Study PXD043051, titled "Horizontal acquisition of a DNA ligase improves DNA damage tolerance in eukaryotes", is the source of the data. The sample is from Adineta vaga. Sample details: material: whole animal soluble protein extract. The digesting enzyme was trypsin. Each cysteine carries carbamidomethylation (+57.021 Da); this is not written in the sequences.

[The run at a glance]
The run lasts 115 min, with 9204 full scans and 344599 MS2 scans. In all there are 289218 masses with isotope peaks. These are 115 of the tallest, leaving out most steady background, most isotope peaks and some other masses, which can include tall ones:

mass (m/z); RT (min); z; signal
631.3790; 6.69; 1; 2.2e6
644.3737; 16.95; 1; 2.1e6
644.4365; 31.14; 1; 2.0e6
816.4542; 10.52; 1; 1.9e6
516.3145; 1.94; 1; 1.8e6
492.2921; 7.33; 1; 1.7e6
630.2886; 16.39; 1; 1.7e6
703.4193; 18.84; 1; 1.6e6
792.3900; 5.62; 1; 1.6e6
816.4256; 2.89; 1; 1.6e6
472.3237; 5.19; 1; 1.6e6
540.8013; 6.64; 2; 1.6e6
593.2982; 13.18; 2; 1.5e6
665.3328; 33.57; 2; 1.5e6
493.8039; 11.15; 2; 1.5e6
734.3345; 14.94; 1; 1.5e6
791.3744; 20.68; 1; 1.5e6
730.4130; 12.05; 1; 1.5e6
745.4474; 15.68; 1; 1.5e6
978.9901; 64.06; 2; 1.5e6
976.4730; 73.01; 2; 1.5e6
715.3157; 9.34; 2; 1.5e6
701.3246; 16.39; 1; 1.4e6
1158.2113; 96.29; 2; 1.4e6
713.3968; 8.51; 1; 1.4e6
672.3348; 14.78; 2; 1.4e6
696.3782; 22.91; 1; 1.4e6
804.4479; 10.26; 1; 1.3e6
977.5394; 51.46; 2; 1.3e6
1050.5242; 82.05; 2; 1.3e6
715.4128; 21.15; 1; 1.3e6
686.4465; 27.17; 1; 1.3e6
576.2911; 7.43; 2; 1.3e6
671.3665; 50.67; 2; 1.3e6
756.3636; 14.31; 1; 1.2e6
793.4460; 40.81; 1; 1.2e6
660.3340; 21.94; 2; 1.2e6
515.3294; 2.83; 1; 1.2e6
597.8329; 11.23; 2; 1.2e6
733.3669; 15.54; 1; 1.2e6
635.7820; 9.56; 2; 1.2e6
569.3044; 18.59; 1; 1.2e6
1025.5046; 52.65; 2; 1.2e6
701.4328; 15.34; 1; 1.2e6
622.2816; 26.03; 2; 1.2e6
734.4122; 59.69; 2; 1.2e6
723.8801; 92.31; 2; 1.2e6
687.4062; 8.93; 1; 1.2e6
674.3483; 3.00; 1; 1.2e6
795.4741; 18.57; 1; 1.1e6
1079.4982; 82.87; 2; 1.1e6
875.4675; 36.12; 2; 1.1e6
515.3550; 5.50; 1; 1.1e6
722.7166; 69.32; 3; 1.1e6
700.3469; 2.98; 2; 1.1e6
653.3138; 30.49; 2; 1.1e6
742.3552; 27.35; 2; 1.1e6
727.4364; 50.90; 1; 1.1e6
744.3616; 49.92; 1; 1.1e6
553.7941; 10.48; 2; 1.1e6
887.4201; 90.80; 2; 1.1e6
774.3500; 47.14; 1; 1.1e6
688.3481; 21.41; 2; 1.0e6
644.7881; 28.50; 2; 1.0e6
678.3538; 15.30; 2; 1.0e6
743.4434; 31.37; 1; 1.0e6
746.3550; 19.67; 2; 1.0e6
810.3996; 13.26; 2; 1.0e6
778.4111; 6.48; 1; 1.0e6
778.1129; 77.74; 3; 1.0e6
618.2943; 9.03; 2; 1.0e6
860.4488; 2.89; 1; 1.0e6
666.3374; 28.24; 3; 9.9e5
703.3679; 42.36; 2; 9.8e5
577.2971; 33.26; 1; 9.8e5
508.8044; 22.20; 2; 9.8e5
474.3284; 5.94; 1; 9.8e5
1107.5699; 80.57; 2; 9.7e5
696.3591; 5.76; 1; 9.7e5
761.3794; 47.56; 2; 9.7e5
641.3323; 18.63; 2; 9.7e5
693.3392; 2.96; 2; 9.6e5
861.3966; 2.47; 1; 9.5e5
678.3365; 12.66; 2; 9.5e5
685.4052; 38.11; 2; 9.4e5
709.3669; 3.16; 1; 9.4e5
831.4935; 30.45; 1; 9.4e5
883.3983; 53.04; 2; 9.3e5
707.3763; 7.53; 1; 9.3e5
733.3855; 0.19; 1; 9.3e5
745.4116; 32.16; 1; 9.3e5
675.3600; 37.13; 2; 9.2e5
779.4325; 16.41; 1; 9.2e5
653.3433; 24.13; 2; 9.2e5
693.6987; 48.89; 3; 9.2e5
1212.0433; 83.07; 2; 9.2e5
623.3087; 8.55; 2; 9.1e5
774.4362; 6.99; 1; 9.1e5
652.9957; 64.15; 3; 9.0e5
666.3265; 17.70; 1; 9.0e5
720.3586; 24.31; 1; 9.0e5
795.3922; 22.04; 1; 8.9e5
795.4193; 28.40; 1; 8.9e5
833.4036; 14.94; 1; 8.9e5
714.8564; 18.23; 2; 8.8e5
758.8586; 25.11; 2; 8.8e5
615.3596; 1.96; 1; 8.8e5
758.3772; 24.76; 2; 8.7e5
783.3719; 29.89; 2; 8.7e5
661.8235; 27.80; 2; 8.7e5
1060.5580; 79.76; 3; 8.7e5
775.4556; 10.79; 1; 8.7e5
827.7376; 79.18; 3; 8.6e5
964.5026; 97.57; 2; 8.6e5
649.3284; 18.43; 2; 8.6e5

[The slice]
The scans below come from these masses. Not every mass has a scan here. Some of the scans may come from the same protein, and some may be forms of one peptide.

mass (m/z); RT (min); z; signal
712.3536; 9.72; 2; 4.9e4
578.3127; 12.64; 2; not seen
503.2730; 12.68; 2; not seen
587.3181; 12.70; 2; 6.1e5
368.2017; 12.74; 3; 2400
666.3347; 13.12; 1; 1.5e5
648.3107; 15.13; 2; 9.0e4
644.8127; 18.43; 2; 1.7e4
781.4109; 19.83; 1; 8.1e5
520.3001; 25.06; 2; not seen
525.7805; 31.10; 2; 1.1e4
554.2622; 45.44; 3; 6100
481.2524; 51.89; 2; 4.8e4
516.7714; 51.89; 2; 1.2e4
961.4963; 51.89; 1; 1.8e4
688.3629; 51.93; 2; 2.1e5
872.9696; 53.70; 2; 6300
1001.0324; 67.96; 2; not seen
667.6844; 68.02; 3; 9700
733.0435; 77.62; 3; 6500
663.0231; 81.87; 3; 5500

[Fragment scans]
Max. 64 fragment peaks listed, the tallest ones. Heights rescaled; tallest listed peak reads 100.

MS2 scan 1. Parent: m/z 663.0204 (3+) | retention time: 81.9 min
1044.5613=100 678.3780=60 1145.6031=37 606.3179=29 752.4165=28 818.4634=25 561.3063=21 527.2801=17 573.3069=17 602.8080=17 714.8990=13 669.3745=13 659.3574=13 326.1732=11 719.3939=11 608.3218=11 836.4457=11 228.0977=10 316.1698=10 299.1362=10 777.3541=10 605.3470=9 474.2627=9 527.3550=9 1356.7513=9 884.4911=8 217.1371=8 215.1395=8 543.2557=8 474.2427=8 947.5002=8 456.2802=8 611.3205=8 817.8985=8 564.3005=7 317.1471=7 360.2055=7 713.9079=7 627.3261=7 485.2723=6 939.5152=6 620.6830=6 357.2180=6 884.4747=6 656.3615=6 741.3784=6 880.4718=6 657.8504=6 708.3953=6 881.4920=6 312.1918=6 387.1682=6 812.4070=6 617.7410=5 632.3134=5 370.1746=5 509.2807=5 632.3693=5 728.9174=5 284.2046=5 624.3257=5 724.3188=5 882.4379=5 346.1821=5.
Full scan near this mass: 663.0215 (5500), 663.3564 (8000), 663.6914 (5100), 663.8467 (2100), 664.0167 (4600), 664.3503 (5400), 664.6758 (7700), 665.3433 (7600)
Identified fragments: 606.3179 [y4] | 719.3939 [y5 +L] | 360.2055 [y5^2] | 818.4634 [y6 +V] | 947.5002 [y7 +E] | 474.2627 [y7^2] | 1044.5613 [y8 +P] | 1145.6031 [y9 +T] | 573.3069 [y9^2] | 678.3780 [y11^2 +PI] | 713.9079 [y12^2 +A] | 836.4457 [y15^2 +TGS] | 316.1698 [b3 +AML] | 474.2427 [b5 +TG] | 632.3134 [b7 +SA] | 564.3005 [y9-H2O^2] | 669.3745 [y11-H2O^2] | 884.4747 [y16-NH3^2] | 543.2557 [b6-H2O] | 215.1395 [LT internal] | 312.1918 [PIT internal] | 317.1471 [TGSA internal] | 326.1732 [PEV internal] | 346.1821 [MLT internal]
Possible peptides: {"AMLTGSAPITPEVLHFFR": 0.95, "AMITGSAPITPEVLHFFR": 0.05}
Leucine and isoleucine cannot be told apart here.

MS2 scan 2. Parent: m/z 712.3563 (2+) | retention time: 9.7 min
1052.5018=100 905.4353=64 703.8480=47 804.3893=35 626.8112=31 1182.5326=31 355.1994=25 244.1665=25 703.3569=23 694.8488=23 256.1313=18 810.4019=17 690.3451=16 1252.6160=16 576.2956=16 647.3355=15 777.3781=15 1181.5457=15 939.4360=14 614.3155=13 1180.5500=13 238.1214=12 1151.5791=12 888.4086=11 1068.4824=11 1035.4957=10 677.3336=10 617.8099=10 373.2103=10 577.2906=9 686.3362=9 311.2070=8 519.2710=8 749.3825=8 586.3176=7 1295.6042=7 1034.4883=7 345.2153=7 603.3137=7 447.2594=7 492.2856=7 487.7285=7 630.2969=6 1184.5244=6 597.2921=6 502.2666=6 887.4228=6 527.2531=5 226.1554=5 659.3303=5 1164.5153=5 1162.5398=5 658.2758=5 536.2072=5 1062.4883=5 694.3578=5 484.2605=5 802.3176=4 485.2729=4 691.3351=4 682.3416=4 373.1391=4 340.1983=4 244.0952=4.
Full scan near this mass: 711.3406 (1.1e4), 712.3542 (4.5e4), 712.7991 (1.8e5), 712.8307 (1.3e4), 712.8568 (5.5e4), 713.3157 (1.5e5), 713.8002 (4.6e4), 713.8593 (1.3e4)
Identified fragments: 244.1665 [y2 +PK] | 345.2153 [y3 +T] | 519.2710 [y5 +SS] | 647.3355 [y6 +Q] | 810.4019 [y7 +Y] | 939.4360 [y8 +E] | 1068.4824 [y9 +E] | 1182.5326 [y10 +N] | 1295.6042 [y11 +L] | 485.2729 [b4] | 614.3155 [b5 +E] | 777.3781 [b6 +Y] | 905.4353 [b7 +Q] | 1180.5500 [b10 +SST] | 226.1554 [y2-H2O] | 1164.5153 [y10-H2O] | 597.2921 [b5-NH3] | 887.4228 [b7-H2O] | 888.4086 [b7-NH3] | 487.7285 [b8-H2O^2] | 1062.4883 [b9-NH3] | 1162.5398 [b10-H2O] | 586.3176 [a5] | 749.3825 [a6] | 703.3569 [prec-H2O^2] | 703.8480 [prec-NH3^2] | 244.0952 [NE internal] | 1181.5457 [b10+i]
Possible peptides: {"KLNEEYQSSTPK": 0.99}

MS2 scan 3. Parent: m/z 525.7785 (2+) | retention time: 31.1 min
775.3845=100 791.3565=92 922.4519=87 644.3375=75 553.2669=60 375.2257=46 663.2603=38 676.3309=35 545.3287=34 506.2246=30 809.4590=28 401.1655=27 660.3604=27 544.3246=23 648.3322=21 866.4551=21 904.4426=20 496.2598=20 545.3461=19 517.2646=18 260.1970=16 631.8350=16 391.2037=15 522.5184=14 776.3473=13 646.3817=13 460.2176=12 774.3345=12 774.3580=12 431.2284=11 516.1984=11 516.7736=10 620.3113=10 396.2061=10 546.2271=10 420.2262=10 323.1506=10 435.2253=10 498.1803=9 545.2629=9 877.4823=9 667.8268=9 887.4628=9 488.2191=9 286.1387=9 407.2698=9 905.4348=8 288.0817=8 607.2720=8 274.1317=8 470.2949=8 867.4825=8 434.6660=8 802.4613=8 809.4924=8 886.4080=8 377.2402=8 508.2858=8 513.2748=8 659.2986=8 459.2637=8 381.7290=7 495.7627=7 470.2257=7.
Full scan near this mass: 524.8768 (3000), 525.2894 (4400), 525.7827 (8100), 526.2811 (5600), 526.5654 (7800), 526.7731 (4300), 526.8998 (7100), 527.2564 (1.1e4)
Identified fragments: 260.1970 [y2 +LK] | 375.2257 [y3 +D] | 545.3287 [y5 +GI] | 660.3604 [y6 +D] | 775.3845 [y7 +D] | 922.4519 [y8 +F] | 506.2246 [b4] | 676.3309 [b6 +GI] | 791.3565 [b7 +D] | 904.4426 [b8 +L] | 470.2949 [y4-H2O] | 905.4348 [y8-NH3] | 488.2191 [b4-H2O] | 659.2986 [b6-NH3] | 774.3345 [b7-NH3] | 648.3322 [a6] | 516.7736 [prec-H2O^2] | 517.2646 [prec-NH3^2] | 286.1387 [DGI internal] | 288.0817 [DDG internal] | 401.1655 [DDGI internal]
Possible peptides: {"KFDDGIDLK": 0.99}

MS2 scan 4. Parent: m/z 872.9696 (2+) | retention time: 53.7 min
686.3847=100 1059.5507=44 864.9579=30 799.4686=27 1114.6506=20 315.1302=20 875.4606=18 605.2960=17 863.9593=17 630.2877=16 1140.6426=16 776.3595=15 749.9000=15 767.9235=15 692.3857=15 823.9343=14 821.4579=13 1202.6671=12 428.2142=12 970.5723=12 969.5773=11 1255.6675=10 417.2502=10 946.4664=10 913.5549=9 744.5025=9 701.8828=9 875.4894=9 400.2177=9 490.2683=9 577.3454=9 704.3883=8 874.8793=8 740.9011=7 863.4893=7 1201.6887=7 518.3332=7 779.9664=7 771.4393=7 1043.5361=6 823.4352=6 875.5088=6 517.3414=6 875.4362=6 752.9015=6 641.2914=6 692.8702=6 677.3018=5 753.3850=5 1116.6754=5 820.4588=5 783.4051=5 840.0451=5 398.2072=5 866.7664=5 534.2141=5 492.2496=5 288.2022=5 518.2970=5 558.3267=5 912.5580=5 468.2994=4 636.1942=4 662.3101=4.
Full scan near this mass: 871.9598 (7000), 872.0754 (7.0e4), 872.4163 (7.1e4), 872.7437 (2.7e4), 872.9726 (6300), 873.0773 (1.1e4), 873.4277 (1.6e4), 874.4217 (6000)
Identified fragments: 288.2022 [y2 +LR] | 417.2502 [y3 +E] | 518.2970 [y4 +T] | 686.3847 [y6 +PA] | 799.4686 [y7 +I] | 912.5580 [y8 +L] | 969.5773 [y9 +G] | 1140.6426 [y11 +GN] | 1255.6675 [y12 +D] | 692.3857 [y13^2 +K] | 749.9000 [y14^2 +D] | 823.4352 [y15^2 +F] | 490.2683 [b4] | 605.2960 [b5 +D] | 776.3595 [b7 +GN] | 946.4664 [b9 +GL] | 1059.5507 [b10 +I] | 400.2177 [y3-NH3] | 740.9011 [y14-H2O^2] | 863.9593 [prec-H2O^2] | 970.5723 [y9+i]
Possible peptides: {"VFDKDGNGLIPATELR": 0.99}

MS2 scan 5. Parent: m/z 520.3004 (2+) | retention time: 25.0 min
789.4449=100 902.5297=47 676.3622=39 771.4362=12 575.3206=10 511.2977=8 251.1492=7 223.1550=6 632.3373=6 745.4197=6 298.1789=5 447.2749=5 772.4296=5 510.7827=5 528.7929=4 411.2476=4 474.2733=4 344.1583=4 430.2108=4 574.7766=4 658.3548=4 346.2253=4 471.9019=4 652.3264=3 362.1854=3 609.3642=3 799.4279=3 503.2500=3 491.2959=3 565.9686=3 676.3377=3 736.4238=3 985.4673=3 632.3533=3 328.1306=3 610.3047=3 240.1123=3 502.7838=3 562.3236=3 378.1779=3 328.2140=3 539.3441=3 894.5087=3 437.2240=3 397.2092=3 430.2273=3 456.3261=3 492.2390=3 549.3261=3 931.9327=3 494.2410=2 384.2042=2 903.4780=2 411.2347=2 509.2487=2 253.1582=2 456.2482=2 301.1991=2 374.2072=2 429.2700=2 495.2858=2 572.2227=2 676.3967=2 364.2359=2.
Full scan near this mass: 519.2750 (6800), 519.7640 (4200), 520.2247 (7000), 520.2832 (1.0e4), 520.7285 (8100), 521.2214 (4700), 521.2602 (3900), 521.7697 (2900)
Identified fragments: 474.2733 [y4] | 575.3206 [y5 +T] | 676.3622 [y6 +T] | 789.4449 [y7 +L] | 902.5297 [y8 +L] | 251.1492 [b2 +HL] | 364.2359 [b3 +L] | 736.4238 [b7] | 344.1583 [y3-NH3] | 456.2482 [y4-H2O] | 658.3548 [y6-H2O] | 771.4362 [y7-H2O] | 772.4296 [y7-NH3] | 346.2253 [b3-H2O] | 447.2749 [b4-H2O] | 223.1550 [a2] | 511.2977 [prec-H2O^2] | 429.2700 [LLTT internal]
Possible peptides: {"HLLTTLGER": 0.99}

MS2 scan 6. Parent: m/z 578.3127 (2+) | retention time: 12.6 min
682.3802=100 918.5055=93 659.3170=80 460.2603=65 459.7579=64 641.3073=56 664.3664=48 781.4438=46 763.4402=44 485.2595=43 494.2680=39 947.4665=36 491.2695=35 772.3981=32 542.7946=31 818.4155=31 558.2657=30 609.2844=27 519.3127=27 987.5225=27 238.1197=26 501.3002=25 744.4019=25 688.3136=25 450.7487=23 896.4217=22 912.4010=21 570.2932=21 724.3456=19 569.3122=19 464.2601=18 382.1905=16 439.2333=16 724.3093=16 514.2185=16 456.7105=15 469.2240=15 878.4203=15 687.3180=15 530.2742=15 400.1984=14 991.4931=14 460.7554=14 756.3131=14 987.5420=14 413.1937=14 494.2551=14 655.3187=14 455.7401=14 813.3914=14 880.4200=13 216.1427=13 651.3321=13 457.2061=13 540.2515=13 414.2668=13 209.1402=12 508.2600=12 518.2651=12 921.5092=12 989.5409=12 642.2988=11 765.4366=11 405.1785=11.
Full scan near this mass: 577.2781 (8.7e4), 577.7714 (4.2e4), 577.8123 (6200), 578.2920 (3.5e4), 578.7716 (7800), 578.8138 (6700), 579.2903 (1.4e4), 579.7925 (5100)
Identified fragments: 519.3127 [y5] | 682.3802 [y6 +Y] | 781.4438 [y7 +V] | 918.5055 [y8 +H] | 459.7579 [y8^2] | 987.5225 [y9 +S(-18.01)] | 494.2680 [y9^2] | 542.7946 [y10^2 +P] | 238.1197 [b3 +APS(-18.01)] | 724.3456 [b7] | 896.4217 [b9 +AT] | 414.2668 [y4-H2O] | 501.3002 [y5-H2O] | 664.3664 [y6-H2O] | 763.4402 [y7-H2O] | 450.7487 [y8-H2O^2] | 485.2595 [y9-H2O^2] | 878.4203 [b9-H2O] | 991.4931 [b10-H2O] | 569.3122 [prec-H2O^2] | 400.1984 [HVY internal] | 469.2240 [S(-18.01)HVY internal] | 460.2603 [y8^2+i]
Possible peptides: {"APS(-18.01)HVYSATLK": 0.65, "APSHVYSAT(-18.01)LK": 0.25}
Localization is not certain.

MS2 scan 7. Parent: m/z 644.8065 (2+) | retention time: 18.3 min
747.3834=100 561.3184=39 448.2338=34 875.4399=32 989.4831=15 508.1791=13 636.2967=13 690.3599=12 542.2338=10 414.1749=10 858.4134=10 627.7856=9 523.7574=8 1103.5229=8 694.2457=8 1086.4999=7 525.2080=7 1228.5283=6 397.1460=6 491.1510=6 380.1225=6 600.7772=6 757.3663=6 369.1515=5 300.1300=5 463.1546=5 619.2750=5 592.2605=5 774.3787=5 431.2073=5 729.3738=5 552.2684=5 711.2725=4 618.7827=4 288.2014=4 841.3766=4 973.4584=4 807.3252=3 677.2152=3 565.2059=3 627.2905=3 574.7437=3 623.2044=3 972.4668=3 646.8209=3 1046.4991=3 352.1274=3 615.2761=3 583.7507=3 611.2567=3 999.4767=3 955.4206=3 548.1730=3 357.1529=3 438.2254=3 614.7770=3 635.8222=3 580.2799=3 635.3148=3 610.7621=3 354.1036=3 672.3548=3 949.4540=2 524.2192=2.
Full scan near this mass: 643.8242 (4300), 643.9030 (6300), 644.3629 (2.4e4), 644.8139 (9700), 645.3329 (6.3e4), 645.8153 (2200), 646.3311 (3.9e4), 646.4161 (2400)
Identified fragments: 288.2014 [y2 +IR] | 448.2338 [y3 +C] | 561.3184 [y4 +I] | 690.3599 [y5 +E] | 747.3834 [y6 +G] | 875.4399 [y7 +Q] | 438.2254 [y7^2] | 989.4831 [y8 +N] | 1103.5229 [y9 +N] | 552.2684 [y9^2] | 300.1300 [b3 +ANN] | 414.1749 [b4 +N] | 542.2338 [b5 +Q] | 841.3766 [b8 +GEI] | 431.2073 [y3-NH3] | 672.3548 [y5-H2O] | 729.3738 [y6-H2O] | 858.4134 [y7-NH3] | 972.4668 [y8-NH3] | 1086.4999 [y9-NH3] | 600.7772 [y10-NH3^2] | 397.1460 [b4-NH3] | 524.2192 [b5-H2O] | 525.2080 [b5-NH3] | 711.2725 [b7-NH3] | 636.2967 [prec-NH3^2] | 357.1529 [NNQ internal]
Possible peptides: {"ANNNQGEICIR": 0.99}

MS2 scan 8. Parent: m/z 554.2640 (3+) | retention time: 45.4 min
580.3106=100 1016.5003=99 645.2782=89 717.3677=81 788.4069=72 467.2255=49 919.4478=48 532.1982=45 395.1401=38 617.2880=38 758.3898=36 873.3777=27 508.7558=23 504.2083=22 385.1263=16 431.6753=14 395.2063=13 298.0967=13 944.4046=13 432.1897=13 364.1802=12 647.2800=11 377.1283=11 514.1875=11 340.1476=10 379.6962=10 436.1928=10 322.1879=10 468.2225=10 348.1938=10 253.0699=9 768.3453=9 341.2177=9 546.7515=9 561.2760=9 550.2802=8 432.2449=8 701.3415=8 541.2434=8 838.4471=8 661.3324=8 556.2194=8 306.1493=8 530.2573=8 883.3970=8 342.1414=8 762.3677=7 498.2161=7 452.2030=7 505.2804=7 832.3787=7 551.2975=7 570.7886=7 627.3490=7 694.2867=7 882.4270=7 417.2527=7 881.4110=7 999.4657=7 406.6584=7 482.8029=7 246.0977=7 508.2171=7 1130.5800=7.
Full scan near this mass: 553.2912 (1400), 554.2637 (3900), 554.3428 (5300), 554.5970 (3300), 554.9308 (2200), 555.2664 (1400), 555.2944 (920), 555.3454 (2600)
Identified fragments: 467.2255 [y3 +YER] | 580.3106 [y4 +L] | 717.3677 [y5 +H] | 788.4069 [y6 +A] | 919.4478 [y7 +M] | 1016.5003 [y8 +P] | 508.7558 [y8^2] | 762.3677 [y12^2] | 298.0967 [b2 +HC] | 385.1263 [b3 +S] | 532.1982 [b4 +F] | 645.2782 [b5 +L] | 873.3777 [b7 +PM] | 944.4046 [b8 +A] | 541.2434 [b9^2 +H] | 999.4657 [y8-NH3] | 514.1875 [b4-H2O] | 617.2880 [a5] | 322.1879 [AHL internal] | 348.1938 [SFL internal] | 377.1283 [CSF-H2O internal] | 395.1401 [CSF internal] | 550.2802 [PMAHL internal]
Possible peptides: {"HCSFLPMAHLYER": 0.50, "HCSFLPMAHIYER": 0.50}
Leucine and isoleucine cannot be told apart here.

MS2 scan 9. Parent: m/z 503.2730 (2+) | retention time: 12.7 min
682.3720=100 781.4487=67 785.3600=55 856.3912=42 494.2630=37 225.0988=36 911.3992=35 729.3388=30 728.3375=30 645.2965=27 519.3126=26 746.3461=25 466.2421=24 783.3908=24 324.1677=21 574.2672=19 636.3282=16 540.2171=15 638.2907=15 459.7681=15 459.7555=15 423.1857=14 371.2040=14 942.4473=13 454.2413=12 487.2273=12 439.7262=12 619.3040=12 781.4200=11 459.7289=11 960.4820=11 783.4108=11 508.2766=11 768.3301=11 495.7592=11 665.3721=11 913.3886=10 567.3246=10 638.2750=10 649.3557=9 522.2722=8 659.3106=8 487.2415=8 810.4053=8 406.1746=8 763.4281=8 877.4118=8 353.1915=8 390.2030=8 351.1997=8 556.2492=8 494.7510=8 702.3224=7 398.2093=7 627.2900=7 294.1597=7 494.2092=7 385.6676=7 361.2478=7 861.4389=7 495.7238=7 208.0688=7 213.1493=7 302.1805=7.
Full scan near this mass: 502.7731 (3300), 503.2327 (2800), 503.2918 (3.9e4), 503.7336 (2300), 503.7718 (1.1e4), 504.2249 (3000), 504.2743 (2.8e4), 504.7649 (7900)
Identified fragments: 361.2478 [y3 +TLK] | 519.3126 [y5 +SA] | 682.3720 [y6 +Y] | 781.4487 [y7 +V] | 459.7555 [y8^2 +H] | 225.0988 [b2 +SH] | 324.1677 [b3 +V] | 487.2273 [b4 +Y] | 574.2672 [b5 +S] | 645.2965 [b6 +A] | 746.3461 [b7 +T] | 763.4281 [y7-H2O] | 556.2492 [b5-H2O] | 627.2900 [b6-H2O] | 728.3375 [b7-H2O] | 494.2630 [prec-H2O^2] | 494.7510 [prec-NH3^2] | 423.1857 [YSAT internal]
Possible peptides: {"SHVYSATLK": 0.99}

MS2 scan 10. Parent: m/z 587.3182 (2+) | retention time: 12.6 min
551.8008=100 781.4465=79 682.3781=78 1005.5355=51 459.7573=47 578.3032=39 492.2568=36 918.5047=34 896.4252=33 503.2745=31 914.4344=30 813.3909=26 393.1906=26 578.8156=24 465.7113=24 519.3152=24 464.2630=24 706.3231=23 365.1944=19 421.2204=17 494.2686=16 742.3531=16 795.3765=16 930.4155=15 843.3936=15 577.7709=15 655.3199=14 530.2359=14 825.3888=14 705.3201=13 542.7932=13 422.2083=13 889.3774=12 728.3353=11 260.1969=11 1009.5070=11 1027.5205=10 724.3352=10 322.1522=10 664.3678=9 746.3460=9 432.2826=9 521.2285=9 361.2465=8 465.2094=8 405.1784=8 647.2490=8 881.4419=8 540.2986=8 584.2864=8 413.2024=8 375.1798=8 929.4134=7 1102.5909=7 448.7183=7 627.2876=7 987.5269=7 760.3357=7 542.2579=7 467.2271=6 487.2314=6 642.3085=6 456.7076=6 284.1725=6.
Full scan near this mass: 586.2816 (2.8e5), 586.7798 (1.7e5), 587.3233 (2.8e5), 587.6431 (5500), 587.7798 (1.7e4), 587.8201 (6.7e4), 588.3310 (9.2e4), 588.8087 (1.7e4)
Against scan 9, the neutral mass is about 168.09 Da heavier. Recurring here: scan 9's y3, y5, y6, y7 and y8^2. Moved by the same mass: that scan's b2 to 393.1906 (b4 here), b3 to 492.2568 (b5 here), b4 to 655.3199 (b6 here), b5 to 742.3531 (b7 here), b6 to 813.3909 (b8 here).
Identified fragments: 260.1969 [y2 +LK] | 361.2465 [y3 +T] | 432.2826 [y4 +A] | 519.3152 [y5 +S] | 682.3781 [y6 +Y] | 781.4465 [y7 +V] | 918.5047 [y8 +H] | 459.7573 [y8^2] | 1005.5355 [y9 +S] | 503.2745 [y9^2] | 1102.5909 [y10 +P] | 551.8008 [y10^2] | 393.1906 [b4] | 492.2568 [b5 +V] | 655.3199 [b6 +Y] | 742.3531 [b7 +S] | 813.3909 [b8 +A] | 914.4344 [b9 +T] | 1027.5205 [b10 +L] | 664.3678 [y6-H2O] | 987.5269 [y9-H2O] | 494.2686 [y9-H2O^2] | 542.7932 [y10-H2O^2] | 375.1798 [b4-H2O] | 724.3352 [b7-H2O] | 795.3765 [b8-H2O] | 896.4252 [b9-H2O] | 448.7183 [b9-H2O^2] | 1009.5070 [b10-H2O] | 365.1944 [a4] | 464.2630 [a5] | 322.1522 [PSH internal] | 421.2204 [PSHV internal] | 487.2314 [SHVY internal] | 584.2864 [PSHVY internal]
Possible peptides: {"APSHVYSATLK": 0.99}

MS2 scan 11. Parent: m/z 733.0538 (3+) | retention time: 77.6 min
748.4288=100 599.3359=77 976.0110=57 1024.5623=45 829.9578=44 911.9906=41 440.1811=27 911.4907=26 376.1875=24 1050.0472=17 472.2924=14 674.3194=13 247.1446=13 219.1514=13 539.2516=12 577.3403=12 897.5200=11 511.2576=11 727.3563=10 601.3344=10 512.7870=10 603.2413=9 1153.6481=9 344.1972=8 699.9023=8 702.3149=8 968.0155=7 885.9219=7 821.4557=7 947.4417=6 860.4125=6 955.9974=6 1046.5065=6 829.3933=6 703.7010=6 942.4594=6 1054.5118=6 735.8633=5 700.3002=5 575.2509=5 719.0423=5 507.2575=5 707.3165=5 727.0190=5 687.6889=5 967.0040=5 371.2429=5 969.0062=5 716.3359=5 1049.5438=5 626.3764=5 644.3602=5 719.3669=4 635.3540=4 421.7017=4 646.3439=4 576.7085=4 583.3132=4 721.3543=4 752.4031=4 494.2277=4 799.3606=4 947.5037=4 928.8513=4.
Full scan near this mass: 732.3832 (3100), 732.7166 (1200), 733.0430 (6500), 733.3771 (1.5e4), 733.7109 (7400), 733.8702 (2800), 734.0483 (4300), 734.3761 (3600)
Identified fragments: none made
Possible peptides: no peptide assigned

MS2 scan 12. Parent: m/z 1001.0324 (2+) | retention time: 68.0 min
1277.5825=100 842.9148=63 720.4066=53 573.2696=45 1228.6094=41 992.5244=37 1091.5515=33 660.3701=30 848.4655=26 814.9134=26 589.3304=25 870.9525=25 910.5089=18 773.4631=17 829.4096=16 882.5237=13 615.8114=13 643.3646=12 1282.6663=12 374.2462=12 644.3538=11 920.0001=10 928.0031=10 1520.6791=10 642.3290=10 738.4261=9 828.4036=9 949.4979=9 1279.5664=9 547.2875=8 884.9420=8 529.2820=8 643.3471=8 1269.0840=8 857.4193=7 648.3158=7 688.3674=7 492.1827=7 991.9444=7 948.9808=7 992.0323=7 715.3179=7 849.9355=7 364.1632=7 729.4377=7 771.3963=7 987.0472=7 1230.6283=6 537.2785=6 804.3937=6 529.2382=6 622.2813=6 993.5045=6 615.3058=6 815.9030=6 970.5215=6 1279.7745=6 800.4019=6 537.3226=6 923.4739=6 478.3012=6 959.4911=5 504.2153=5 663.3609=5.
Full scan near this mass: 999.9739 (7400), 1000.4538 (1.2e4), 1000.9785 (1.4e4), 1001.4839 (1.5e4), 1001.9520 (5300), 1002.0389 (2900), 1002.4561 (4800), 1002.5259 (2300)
Identified fragments: 720.4066 [y6] | 848.4655 [y7 +Q] | 1091.5515 [y9 +NE] | 1228.6094 [y10 +H] | 870.9525 [y15^2] | 374.2462 [b3 +FLI] | 589.3304 [b5 +SQ] | 660.3701 [b6 +A] | 773.4631 [b7 +L] | 910.5089 [b8 +H] | 959.4911 [y8-H2O] | 537.2785 [y9-H2O^2] | 643.3471 [b6-NH3] | 882.5237 [a8] | 992.0323 [prec-H2O^2] | 992.5244 [prec-NH3^2]
Possible peptides: {"FLISQALHNEQPTLFSR": 0.99}

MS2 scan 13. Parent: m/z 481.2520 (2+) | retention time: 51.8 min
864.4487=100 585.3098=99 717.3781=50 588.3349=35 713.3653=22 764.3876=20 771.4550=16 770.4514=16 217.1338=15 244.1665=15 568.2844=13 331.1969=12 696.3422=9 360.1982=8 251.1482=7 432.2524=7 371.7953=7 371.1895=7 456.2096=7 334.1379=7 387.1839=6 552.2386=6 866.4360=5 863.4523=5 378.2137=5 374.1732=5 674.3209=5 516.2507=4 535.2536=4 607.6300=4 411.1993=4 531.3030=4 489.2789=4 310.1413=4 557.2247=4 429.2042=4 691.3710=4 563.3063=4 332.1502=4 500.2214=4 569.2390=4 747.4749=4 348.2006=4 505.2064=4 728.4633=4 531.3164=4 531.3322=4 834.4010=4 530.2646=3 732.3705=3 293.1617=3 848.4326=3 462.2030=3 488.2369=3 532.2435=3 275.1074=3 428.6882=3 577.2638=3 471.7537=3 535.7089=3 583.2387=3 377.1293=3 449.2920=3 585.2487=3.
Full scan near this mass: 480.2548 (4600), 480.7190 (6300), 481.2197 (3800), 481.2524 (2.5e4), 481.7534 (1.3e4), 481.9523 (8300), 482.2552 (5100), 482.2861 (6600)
Identified fragments: 244.1665 [y2 +PK] | 331.1969 [y3 +S] | 432.2524 [y4 +T] | 531.3164 [y5 +V] | 588.3349 [y6 +G] | 717.3781 [y7 +E] | 864.4487 [y8 +F] | 374.1732 [b3 +PFE] | 530.2646 [b5 +GV] | 217.1338 [a2]
Possible peptides: {"PFEGVTSPK": 0.99}

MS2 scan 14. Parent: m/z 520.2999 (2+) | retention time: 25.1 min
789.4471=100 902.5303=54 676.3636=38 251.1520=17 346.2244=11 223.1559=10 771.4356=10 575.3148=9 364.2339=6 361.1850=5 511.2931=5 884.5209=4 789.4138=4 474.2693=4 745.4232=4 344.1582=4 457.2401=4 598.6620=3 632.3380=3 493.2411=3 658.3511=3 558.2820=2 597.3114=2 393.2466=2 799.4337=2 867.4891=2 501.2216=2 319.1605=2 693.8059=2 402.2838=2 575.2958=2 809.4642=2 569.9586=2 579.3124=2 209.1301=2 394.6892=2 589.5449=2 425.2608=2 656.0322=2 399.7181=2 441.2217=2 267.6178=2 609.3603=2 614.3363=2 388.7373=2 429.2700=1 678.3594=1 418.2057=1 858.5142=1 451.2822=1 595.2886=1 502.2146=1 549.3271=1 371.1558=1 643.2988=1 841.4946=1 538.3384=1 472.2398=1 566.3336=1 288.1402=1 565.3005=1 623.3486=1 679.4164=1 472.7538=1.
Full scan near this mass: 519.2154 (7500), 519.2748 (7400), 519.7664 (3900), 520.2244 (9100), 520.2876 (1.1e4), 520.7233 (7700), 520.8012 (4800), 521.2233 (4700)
Same precursor as scan 5 and at about the same time. Shared peaks include that scan's b2, b3, y4, y5, y6, y7 and y8.
Identified fragments: 361.1850 [y3 +GER] | 474.2693 [y4 +L] | 575.3148 [y5 +T] | 676.3636 [y6 +T] | 789.4471 [y7 +L] | 902.5303 [y8 +L] | 251.1520 [b2 +HL] | 364.2339 [b3 +L] | 566.3336 [b5 +TT] | 679.4164 [b6 +L] | 344.1582 [y3-NH3] | 457.2401 [y4-NH3] | 558.2820 [y5-NH3] | 658.3511 [y6-H2O] | 771.4356 [y7-H2O] | 884.5209 [y8-H2O] | 346.2244 [b3-H2O] | 223.1559 [a2] | 538.3384 [a5] | 511.2931 [prec-H2O^2] | 429.2700 [LLTT internal]
Possible peptides: {"HLLTTLGER": 0.99}

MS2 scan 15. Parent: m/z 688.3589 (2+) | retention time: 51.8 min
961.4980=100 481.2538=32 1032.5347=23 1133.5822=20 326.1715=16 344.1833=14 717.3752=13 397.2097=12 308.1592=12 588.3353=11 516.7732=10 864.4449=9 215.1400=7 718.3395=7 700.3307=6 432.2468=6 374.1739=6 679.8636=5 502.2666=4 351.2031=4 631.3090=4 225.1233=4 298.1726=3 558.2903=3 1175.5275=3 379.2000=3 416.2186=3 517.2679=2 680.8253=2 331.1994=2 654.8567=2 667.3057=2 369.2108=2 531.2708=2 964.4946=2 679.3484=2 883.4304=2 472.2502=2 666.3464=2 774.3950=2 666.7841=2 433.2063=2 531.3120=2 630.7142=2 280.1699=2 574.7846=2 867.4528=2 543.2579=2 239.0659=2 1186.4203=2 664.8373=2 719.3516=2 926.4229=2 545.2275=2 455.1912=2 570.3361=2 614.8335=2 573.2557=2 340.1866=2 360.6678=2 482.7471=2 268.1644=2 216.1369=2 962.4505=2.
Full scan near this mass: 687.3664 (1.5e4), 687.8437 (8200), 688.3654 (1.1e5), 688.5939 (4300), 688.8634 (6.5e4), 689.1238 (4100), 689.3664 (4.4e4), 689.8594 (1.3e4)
Identified fragments: none made
Possible peptides: no peptide assigned

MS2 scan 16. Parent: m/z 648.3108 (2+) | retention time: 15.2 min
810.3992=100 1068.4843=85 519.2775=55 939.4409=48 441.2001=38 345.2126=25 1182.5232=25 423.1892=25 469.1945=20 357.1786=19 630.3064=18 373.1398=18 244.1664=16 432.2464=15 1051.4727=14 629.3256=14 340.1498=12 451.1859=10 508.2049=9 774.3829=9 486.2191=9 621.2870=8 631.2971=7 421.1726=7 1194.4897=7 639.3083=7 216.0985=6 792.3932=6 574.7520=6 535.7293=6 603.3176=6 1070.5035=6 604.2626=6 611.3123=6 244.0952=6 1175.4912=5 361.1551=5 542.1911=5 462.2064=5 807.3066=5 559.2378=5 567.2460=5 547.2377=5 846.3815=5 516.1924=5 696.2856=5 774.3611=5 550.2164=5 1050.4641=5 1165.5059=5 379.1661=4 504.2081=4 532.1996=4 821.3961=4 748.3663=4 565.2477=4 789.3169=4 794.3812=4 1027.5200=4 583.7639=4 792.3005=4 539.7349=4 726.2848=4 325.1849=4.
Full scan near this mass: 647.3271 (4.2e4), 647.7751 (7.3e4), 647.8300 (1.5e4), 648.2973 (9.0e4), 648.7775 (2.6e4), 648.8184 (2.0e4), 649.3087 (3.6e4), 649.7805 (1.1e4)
Relative to scan 2, this peptide measures about 128.09 Da lighter. The peaks in common include scan 2's y2, y3, y5, y7, y8, y9 and y10. Moved by the same mass: that scan's b4 to 357.1786 (b3 here), b5 to 486.2191 (b4 here).
Identified fragments: 244.1664 [y2 +PK] | 345.2126 [y3 +T] | 432.2464 [y4 +S] | 519.2775 [y5 +S] | 810.3992 [y7 +YQ] | 939.4409 [y8 +E] | 1068.4843 [y9 +E] | 1182.5232 [y10 +N] | 357.1786 [b3 +LNE] | 486.2191 [b4 +E] | 629.3256 [y6-H2O] | 630.3064 [y6-NH3] | 792.3932 [y7-H2O] | 1050.4641 [y9-H2O] | 1165.5059 [y10-NH3] | 340.1498 [b3-NH3] | 469.1945 [b4-NH3] | 639.3083 [prec-H2O^2] | 216.0985 [QS internal] | 244.0952 [NE internal] | 421.1726 [EYQ internal] | 508.2049 [EYQS internal] | 550.2164 [EEYQ internal]
Possible peptides: {"LNEEYQSSTPK": 0.99}

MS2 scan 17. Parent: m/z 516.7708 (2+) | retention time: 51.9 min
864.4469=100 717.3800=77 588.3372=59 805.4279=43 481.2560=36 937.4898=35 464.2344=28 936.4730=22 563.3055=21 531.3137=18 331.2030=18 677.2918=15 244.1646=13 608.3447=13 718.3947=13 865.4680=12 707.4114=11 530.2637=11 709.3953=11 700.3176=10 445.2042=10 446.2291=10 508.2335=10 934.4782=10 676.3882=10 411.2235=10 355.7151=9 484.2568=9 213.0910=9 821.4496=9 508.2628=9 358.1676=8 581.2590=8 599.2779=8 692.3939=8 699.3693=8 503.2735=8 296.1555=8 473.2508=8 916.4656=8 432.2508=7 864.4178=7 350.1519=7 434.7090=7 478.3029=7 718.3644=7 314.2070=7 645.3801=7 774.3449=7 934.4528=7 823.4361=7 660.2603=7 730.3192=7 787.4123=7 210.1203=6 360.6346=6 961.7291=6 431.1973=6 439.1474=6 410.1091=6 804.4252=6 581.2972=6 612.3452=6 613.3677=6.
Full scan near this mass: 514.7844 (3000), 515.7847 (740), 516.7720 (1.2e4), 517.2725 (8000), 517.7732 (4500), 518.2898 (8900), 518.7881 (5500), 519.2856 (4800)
Against scan 13, this peptide measures about 71.04 Da heavier. The two peak together, so the shorter may have broken off the longer in the ion source. The peaks in common include scan 13's y2, y3, y4, y5, y6, y7 and y8. Shifted by that mass: scan 13's b3 to 445.2042 (b4 here).
Identified fragments: 244.1646 [y2 +PK] | 331.2030 [y3 +S] | 432.2508 [y4 +T] | 531.3137 [y5 +V] | 588.3372 [y6 +G] | 717.3800 [y7 +E] | 864.4469 [y8 +F] | 481.2560 [y9^2 +P] | 445.2042 [b4] | 699.3693 [y7-H2O] | 508.2628 [prec-NH3^2] | 431.1973 [PFEG internal] | 530.2637 [PFEGV internal]
Possible peptides: {"APFEGVTSPK": 0.99}

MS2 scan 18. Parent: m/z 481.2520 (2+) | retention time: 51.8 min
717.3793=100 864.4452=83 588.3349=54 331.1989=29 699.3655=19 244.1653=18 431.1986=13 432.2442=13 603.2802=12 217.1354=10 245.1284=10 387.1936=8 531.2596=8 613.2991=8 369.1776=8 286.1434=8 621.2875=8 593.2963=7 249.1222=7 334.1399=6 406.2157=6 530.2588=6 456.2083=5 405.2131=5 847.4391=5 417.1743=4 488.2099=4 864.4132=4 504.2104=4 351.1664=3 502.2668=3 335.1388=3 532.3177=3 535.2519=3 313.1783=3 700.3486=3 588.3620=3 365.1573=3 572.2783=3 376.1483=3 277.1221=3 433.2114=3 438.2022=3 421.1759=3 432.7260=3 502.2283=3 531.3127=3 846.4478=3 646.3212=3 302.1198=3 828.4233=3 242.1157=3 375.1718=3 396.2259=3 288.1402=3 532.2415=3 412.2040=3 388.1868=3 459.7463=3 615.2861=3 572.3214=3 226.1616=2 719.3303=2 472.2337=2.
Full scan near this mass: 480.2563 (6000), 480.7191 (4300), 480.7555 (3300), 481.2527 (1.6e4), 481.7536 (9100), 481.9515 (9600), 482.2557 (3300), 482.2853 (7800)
Same precursor as scan 13 and at about the same time. Recurring here: that scan's b5, y2, y3, y4, y5, y6, y7 and y8.
Identified fragments: 244.1653 [y2 +PK] | 331.1989 [y3 +S] | 432.2442 [y4 +T] | 531.3127 [y5 +V] | 588.3349 [y6 +G] | 717.3793 [y7 +E] | 864.4452 [y8 +F] | 432.7260 [y8^2] | 245.1284 [b2 +PF] | 530.2588 [b5 +EGV] | 699.3655 [y7-H2O] | 700.3486 [y7-NH3] | 613.2991 [b6-H2O] | 217.1354 [a2] | 502.2668 [a5] | 334.1399 [FEG internal]
Possible peptides: {"PFEGVTSPK": 0.99}

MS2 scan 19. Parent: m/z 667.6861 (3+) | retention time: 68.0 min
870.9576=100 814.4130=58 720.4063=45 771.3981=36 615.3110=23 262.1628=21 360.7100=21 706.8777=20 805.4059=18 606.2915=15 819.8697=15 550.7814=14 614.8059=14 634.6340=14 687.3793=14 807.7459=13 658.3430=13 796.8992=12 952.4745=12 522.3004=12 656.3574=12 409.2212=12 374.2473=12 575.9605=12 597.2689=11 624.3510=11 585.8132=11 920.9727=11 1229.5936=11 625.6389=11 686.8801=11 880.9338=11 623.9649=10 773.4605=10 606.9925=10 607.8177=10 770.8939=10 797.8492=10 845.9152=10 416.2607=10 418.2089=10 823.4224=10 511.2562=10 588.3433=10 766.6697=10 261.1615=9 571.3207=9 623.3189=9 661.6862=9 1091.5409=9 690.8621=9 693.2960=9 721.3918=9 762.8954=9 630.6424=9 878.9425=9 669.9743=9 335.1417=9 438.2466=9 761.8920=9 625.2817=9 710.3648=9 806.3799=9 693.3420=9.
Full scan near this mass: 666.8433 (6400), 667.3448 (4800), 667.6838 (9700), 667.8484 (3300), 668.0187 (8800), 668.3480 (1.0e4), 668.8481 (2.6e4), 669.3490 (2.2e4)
Same neutral mass as scan 12, in a different charge state and at about the same time. The peaks in common include that scan's b3, b7, y6, y9 and y15^2.
Identified fragments: 409.2212 [y3 +FSR] | 522.3004 [y4 +L] | 720.4063 [y6 +PT] | 360.7100 [y6^2] | 1091.5409 [y9 +NEQ] | 614.8059 [y10^2 +H] | 706.8777 [y12^2 +AL] | 770.8939 [y13^2 +Q] | 814.4130 [y14^2 +S] | 870.9576 [y15^2 +I] | 261.1615 [b2 +FL] | 374.2473 [b3 +I] | 773.4605 [b7] | 606.2915 [y10-NH3^2] | 761.8920 [y13-H2O^2] | 805.4059 [y14-H2O^2] | 571.3207 [b5-H2O] | 661.6862 [prec-H2O^3]
Possible peptides: {"FLISQALHNEQPTLFSR": 0.99}

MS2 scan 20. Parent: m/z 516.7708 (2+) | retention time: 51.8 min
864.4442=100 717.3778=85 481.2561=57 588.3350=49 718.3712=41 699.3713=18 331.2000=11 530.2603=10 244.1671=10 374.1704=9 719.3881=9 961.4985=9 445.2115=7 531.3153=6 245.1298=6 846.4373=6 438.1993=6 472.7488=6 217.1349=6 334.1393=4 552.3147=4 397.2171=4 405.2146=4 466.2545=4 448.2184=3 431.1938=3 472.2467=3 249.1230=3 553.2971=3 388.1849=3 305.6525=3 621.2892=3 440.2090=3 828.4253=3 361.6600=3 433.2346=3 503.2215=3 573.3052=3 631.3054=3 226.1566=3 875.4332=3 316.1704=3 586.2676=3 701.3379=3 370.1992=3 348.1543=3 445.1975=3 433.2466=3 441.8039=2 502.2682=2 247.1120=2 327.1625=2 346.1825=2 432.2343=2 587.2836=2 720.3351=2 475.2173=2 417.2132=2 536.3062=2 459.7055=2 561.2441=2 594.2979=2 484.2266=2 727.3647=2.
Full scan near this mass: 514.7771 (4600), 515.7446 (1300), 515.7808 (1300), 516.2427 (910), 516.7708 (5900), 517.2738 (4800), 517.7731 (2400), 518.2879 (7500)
Same precursor as scan 17 and at about the same time. Recurring here: that scan's b4, y2, y3, y5, y6, y7, y8 and y9^2.
Identified fragments: 244.1671 [y2 +PK] | 331.2000 [y3 +S] | 531.3153 [y5 +VT] | 588.3350 [y6 +G] | 717.3778 [y7 +E] | 864.4442 [y8 +F] | 961.4985 [y9 +P] | 481.2561 [y9^2] | 316.1704 [b3 +APF] | 445.2115 [b4 +E] | 226.1566 [y2-H2O] | 699.3713 [y7-H2O] | 846.4373 [y8-H2O] | 472.2467 [y9-H2O^2] | 472.7488 [y9-NH3^2] | 484.2266 [b5-H2O] | 417.2132 [a4] | 217.1349 [PF-CO internal] | 245.1298 [PF internal] | 334.1393 [FEG internal] | 374.1704 [PFE internal] | 431.1938 [PFEG internal] | 530.2603 [PFEGV internal]
Possible peptides: {"APFEGVTSPK": 0.99}

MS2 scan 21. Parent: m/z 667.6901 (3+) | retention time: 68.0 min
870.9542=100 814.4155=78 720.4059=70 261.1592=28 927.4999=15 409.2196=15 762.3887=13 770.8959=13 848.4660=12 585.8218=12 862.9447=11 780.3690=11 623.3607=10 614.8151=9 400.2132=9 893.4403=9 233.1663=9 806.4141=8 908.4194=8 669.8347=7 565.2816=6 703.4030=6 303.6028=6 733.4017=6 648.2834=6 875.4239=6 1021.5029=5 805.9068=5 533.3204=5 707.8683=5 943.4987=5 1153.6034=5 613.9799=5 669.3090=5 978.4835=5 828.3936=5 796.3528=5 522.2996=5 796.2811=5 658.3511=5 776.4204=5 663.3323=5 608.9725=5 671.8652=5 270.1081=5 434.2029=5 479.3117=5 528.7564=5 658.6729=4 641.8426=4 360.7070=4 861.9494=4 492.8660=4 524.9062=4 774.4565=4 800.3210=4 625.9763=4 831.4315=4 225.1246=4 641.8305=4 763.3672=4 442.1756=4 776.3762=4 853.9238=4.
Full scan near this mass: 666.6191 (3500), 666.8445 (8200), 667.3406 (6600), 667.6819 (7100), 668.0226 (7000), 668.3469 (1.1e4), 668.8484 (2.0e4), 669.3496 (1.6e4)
The same neutral mass as scan 12, at another charge and at about the same time. The peaks in common include that scan's y6, y7 and y15^2.
Identified fragments: 409.2196 [y3 +FSR] | 522.2996 [y4 +L] | 623.3607 [y5 +T] | 720.4059 [y6 +P] | 360.7070 [y6^2] | 848.4660 [y7 +Q] | 614.8151 [y10^2 +HNE] | 770.8959 [y13^2 +QAL] | 814.4155 [y14^2 +S] | 870.9542 [y15^2 +I] | 927.4999 [y16^2 +L] | 261.1592 [b2 +FL] | 1153.6034 [b10] | 831.4315 [y7-NH3] | 762.3887 [y13-NH3^2] | 805.9068 [y14-NH3^2] | 861.9494 [b15-NH3^2] | 233.1663 [a2] | 806.4141 [y14-NH3^2+i]
Possible peptides: {"FLISQALHNEQPTLFSR": 0.99}

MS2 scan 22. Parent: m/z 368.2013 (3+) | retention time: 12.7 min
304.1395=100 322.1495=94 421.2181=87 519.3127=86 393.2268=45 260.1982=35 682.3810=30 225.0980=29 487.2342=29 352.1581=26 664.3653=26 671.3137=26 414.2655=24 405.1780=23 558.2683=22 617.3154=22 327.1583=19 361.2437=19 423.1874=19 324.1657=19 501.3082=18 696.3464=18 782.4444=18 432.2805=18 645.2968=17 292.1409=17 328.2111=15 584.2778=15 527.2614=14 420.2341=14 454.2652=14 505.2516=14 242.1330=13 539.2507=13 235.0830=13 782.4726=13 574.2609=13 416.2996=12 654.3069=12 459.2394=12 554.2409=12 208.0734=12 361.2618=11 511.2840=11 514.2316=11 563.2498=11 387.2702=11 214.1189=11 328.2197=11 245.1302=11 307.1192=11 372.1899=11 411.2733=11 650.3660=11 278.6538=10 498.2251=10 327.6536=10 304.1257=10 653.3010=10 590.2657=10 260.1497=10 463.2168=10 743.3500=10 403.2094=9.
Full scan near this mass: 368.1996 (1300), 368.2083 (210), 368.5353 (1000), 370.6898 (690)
Relative to scan 10, the neutral mass is about 71.04 Da lighter. The peaks in common include that scan's y2, y3, y4, y5 and y6. Moved by the same mass: that scan's b4 to 322.1495 (b3 here), b5 to 421.2181 (b4 here), b6 to 584.2778 (b5 here), b7 to 671.3137 (b6 here).
Identified fragments: 260.1982 [y2 +LK] | 361.2437 [y3 +T] | 432.2805 [y4 +A] | 519.3127 [y5 +S] | 682.3810 [y6 +Y] | 322.1495 [b3 +PSH] | 421.2181 [b4 +V] | 584.2778 [b5 +Y] | 671.3137 [b6 +S] | 414.2655 [y4-H2O] | 664.3653 [y6-H2O] | 304.1395 [b3-H2O] | 403.2094 [b4-H2O] | 653.3010 [b6-H2O] | 327.1583 [b6-H2O^2] | 393.2268 [a4] | 225.0980 [SH internal] | 324.1657 [SHV internal] | 423.1874 [YSAT internal]
Possible peptides: {"PSHVYSATLK": 0.99}

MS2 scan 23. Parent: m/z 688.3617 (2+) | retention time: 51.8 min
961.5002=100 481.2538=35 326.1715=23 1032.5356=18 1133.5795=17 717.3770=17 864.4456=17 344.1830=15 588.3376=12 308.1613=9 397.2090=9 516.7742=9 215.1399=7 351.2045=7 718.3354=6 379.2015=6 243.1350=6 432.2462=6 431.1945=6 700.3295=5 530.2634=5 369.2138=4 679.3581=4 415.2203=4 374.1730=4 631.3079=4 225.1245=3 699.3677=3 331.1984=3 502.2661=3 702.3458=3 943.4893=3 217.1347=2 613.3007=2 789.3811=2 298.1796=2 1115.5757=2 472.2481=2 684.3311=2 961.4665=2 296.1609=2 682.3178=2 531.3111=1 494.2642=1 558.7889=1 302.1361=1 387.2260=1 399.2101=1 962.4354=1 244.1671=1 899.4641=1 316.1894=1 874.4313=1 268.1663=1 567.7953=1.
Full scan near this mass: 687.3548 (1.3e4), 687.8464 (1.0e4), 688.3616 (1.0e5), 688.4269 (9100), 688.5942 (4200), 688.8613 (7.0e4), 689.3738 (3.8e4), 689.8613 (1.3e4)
Identified fragments: none made
Possible peptides: unassigned

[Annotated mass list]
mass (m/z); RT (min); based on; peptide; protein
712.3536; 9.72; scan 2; KLNEEYQSSTPK; Dolichyl-diphosphooligosaccharide--protein glycosyltransferase subunit DAD1 (A0A813ZFV6)
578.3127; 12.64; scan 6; APS(-18.01)HVYSATLK (site uncertain); Uncharacterized protein (A0A813UEE8)
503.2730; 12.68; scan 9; SHVYSATLK; Uncharacterized protein (A0A813UEE8)
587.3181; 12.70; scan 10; APSHVYSATLK; Uncharacterized protein (A0A813UEE8)
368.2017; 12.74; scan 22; PSHVYSATLK; Uncharacterized protein (A0A813UEE8)
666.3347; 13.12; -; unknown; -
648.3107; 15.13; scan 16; LNEEYQSSTPK; Dolichyl-diphosphooligosaccharide--protein glycosyltransferase subunit DAD1 (A0A813ZFV6)
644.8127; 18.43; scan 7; ANNNQGEICIR; long-chain-fatty-acid--CoA ligase (A0A814RQ98)
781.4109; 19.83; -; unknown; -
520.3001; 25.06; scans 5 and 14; HLLTTLGER; EF-hand domain-containing protein (A0A813N2U5)
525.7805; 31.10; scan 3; KFDDGIDLK; long-chain-fatty-acid--CoA ligase (A0A814RQ98)
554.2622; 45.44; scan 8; HCSFLPMAHLYER (I or L uncertain); long-chain-fatty-acid--CoA ligase (A0A814RQ98)
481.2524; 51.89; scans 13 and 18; PFEGVTSPK; Uncharacterized protein (A0A813UEE8)
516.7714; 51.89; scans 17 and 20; APFEGVTSPK; Uncharacterized protein (A0A813UEE8)
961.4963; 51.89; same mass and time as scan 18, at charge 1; PFEGVTSPK; Uncharacterized protein (A0A813UEE8)
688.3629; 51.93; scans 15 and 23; unknown; -
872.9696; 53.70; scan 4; VFDKDGNGLIPATELR; EF-hand domain-containing protein (A0A813N2U5)
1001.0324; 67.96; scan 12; FLISQALHNEQPTLFSR; long-chain-fatty-acid--CoA ligase (A0A814RQ98)
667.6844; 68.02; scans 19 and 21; FLISQALHNEQPTLFSR; long-chain-fatty-acid--CoA ligase (A0A814RQ98)
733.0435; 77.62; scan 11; unknown; -
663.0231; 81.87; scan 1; AMLTGSAPITPEVLHFFR; long-chain-fatty-acid--CoA ligase (A0A814RQ98)

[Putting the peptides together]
- Scans 1, 3, 7, 8, 12, 19 and 21: 5 peptides of long-chain-fatty-acid--CoA ligase (EDS130_LOCUS21863, A0A814RQ98, Adineta ricciae). These scans cover residues 37-45, 302-314, 419-435, 451-468 and 522-532 of its 732 residues.
- Scans 2 and 16: 2 peptides of Dolichyl-diphosphooligosaccharide--protein glycosyltransferase subunit DAD1 (EDS130_LOCUS18005, A0A813ZFV6, Adineta ricciae). These scans cover residues 13-24 of its 114 residues.
- Scans 4, 5 and 14: 2 peptides of EF-hand domain-containing protein (EDS130_LOCUS1047, A0A813N2U5, Adineta ricciae). These scans cover residues 92-116 of its 148 residues.
- Scans 6, 9, 10, 13, 17, 18, 20 and 22: 5 peptides of Uncharacterized protein (EDS130_LOCUS6191, A0A813UEE8, Adineta ricciae). These scans cover residues 144-154 and 223-232 of its 250 residues.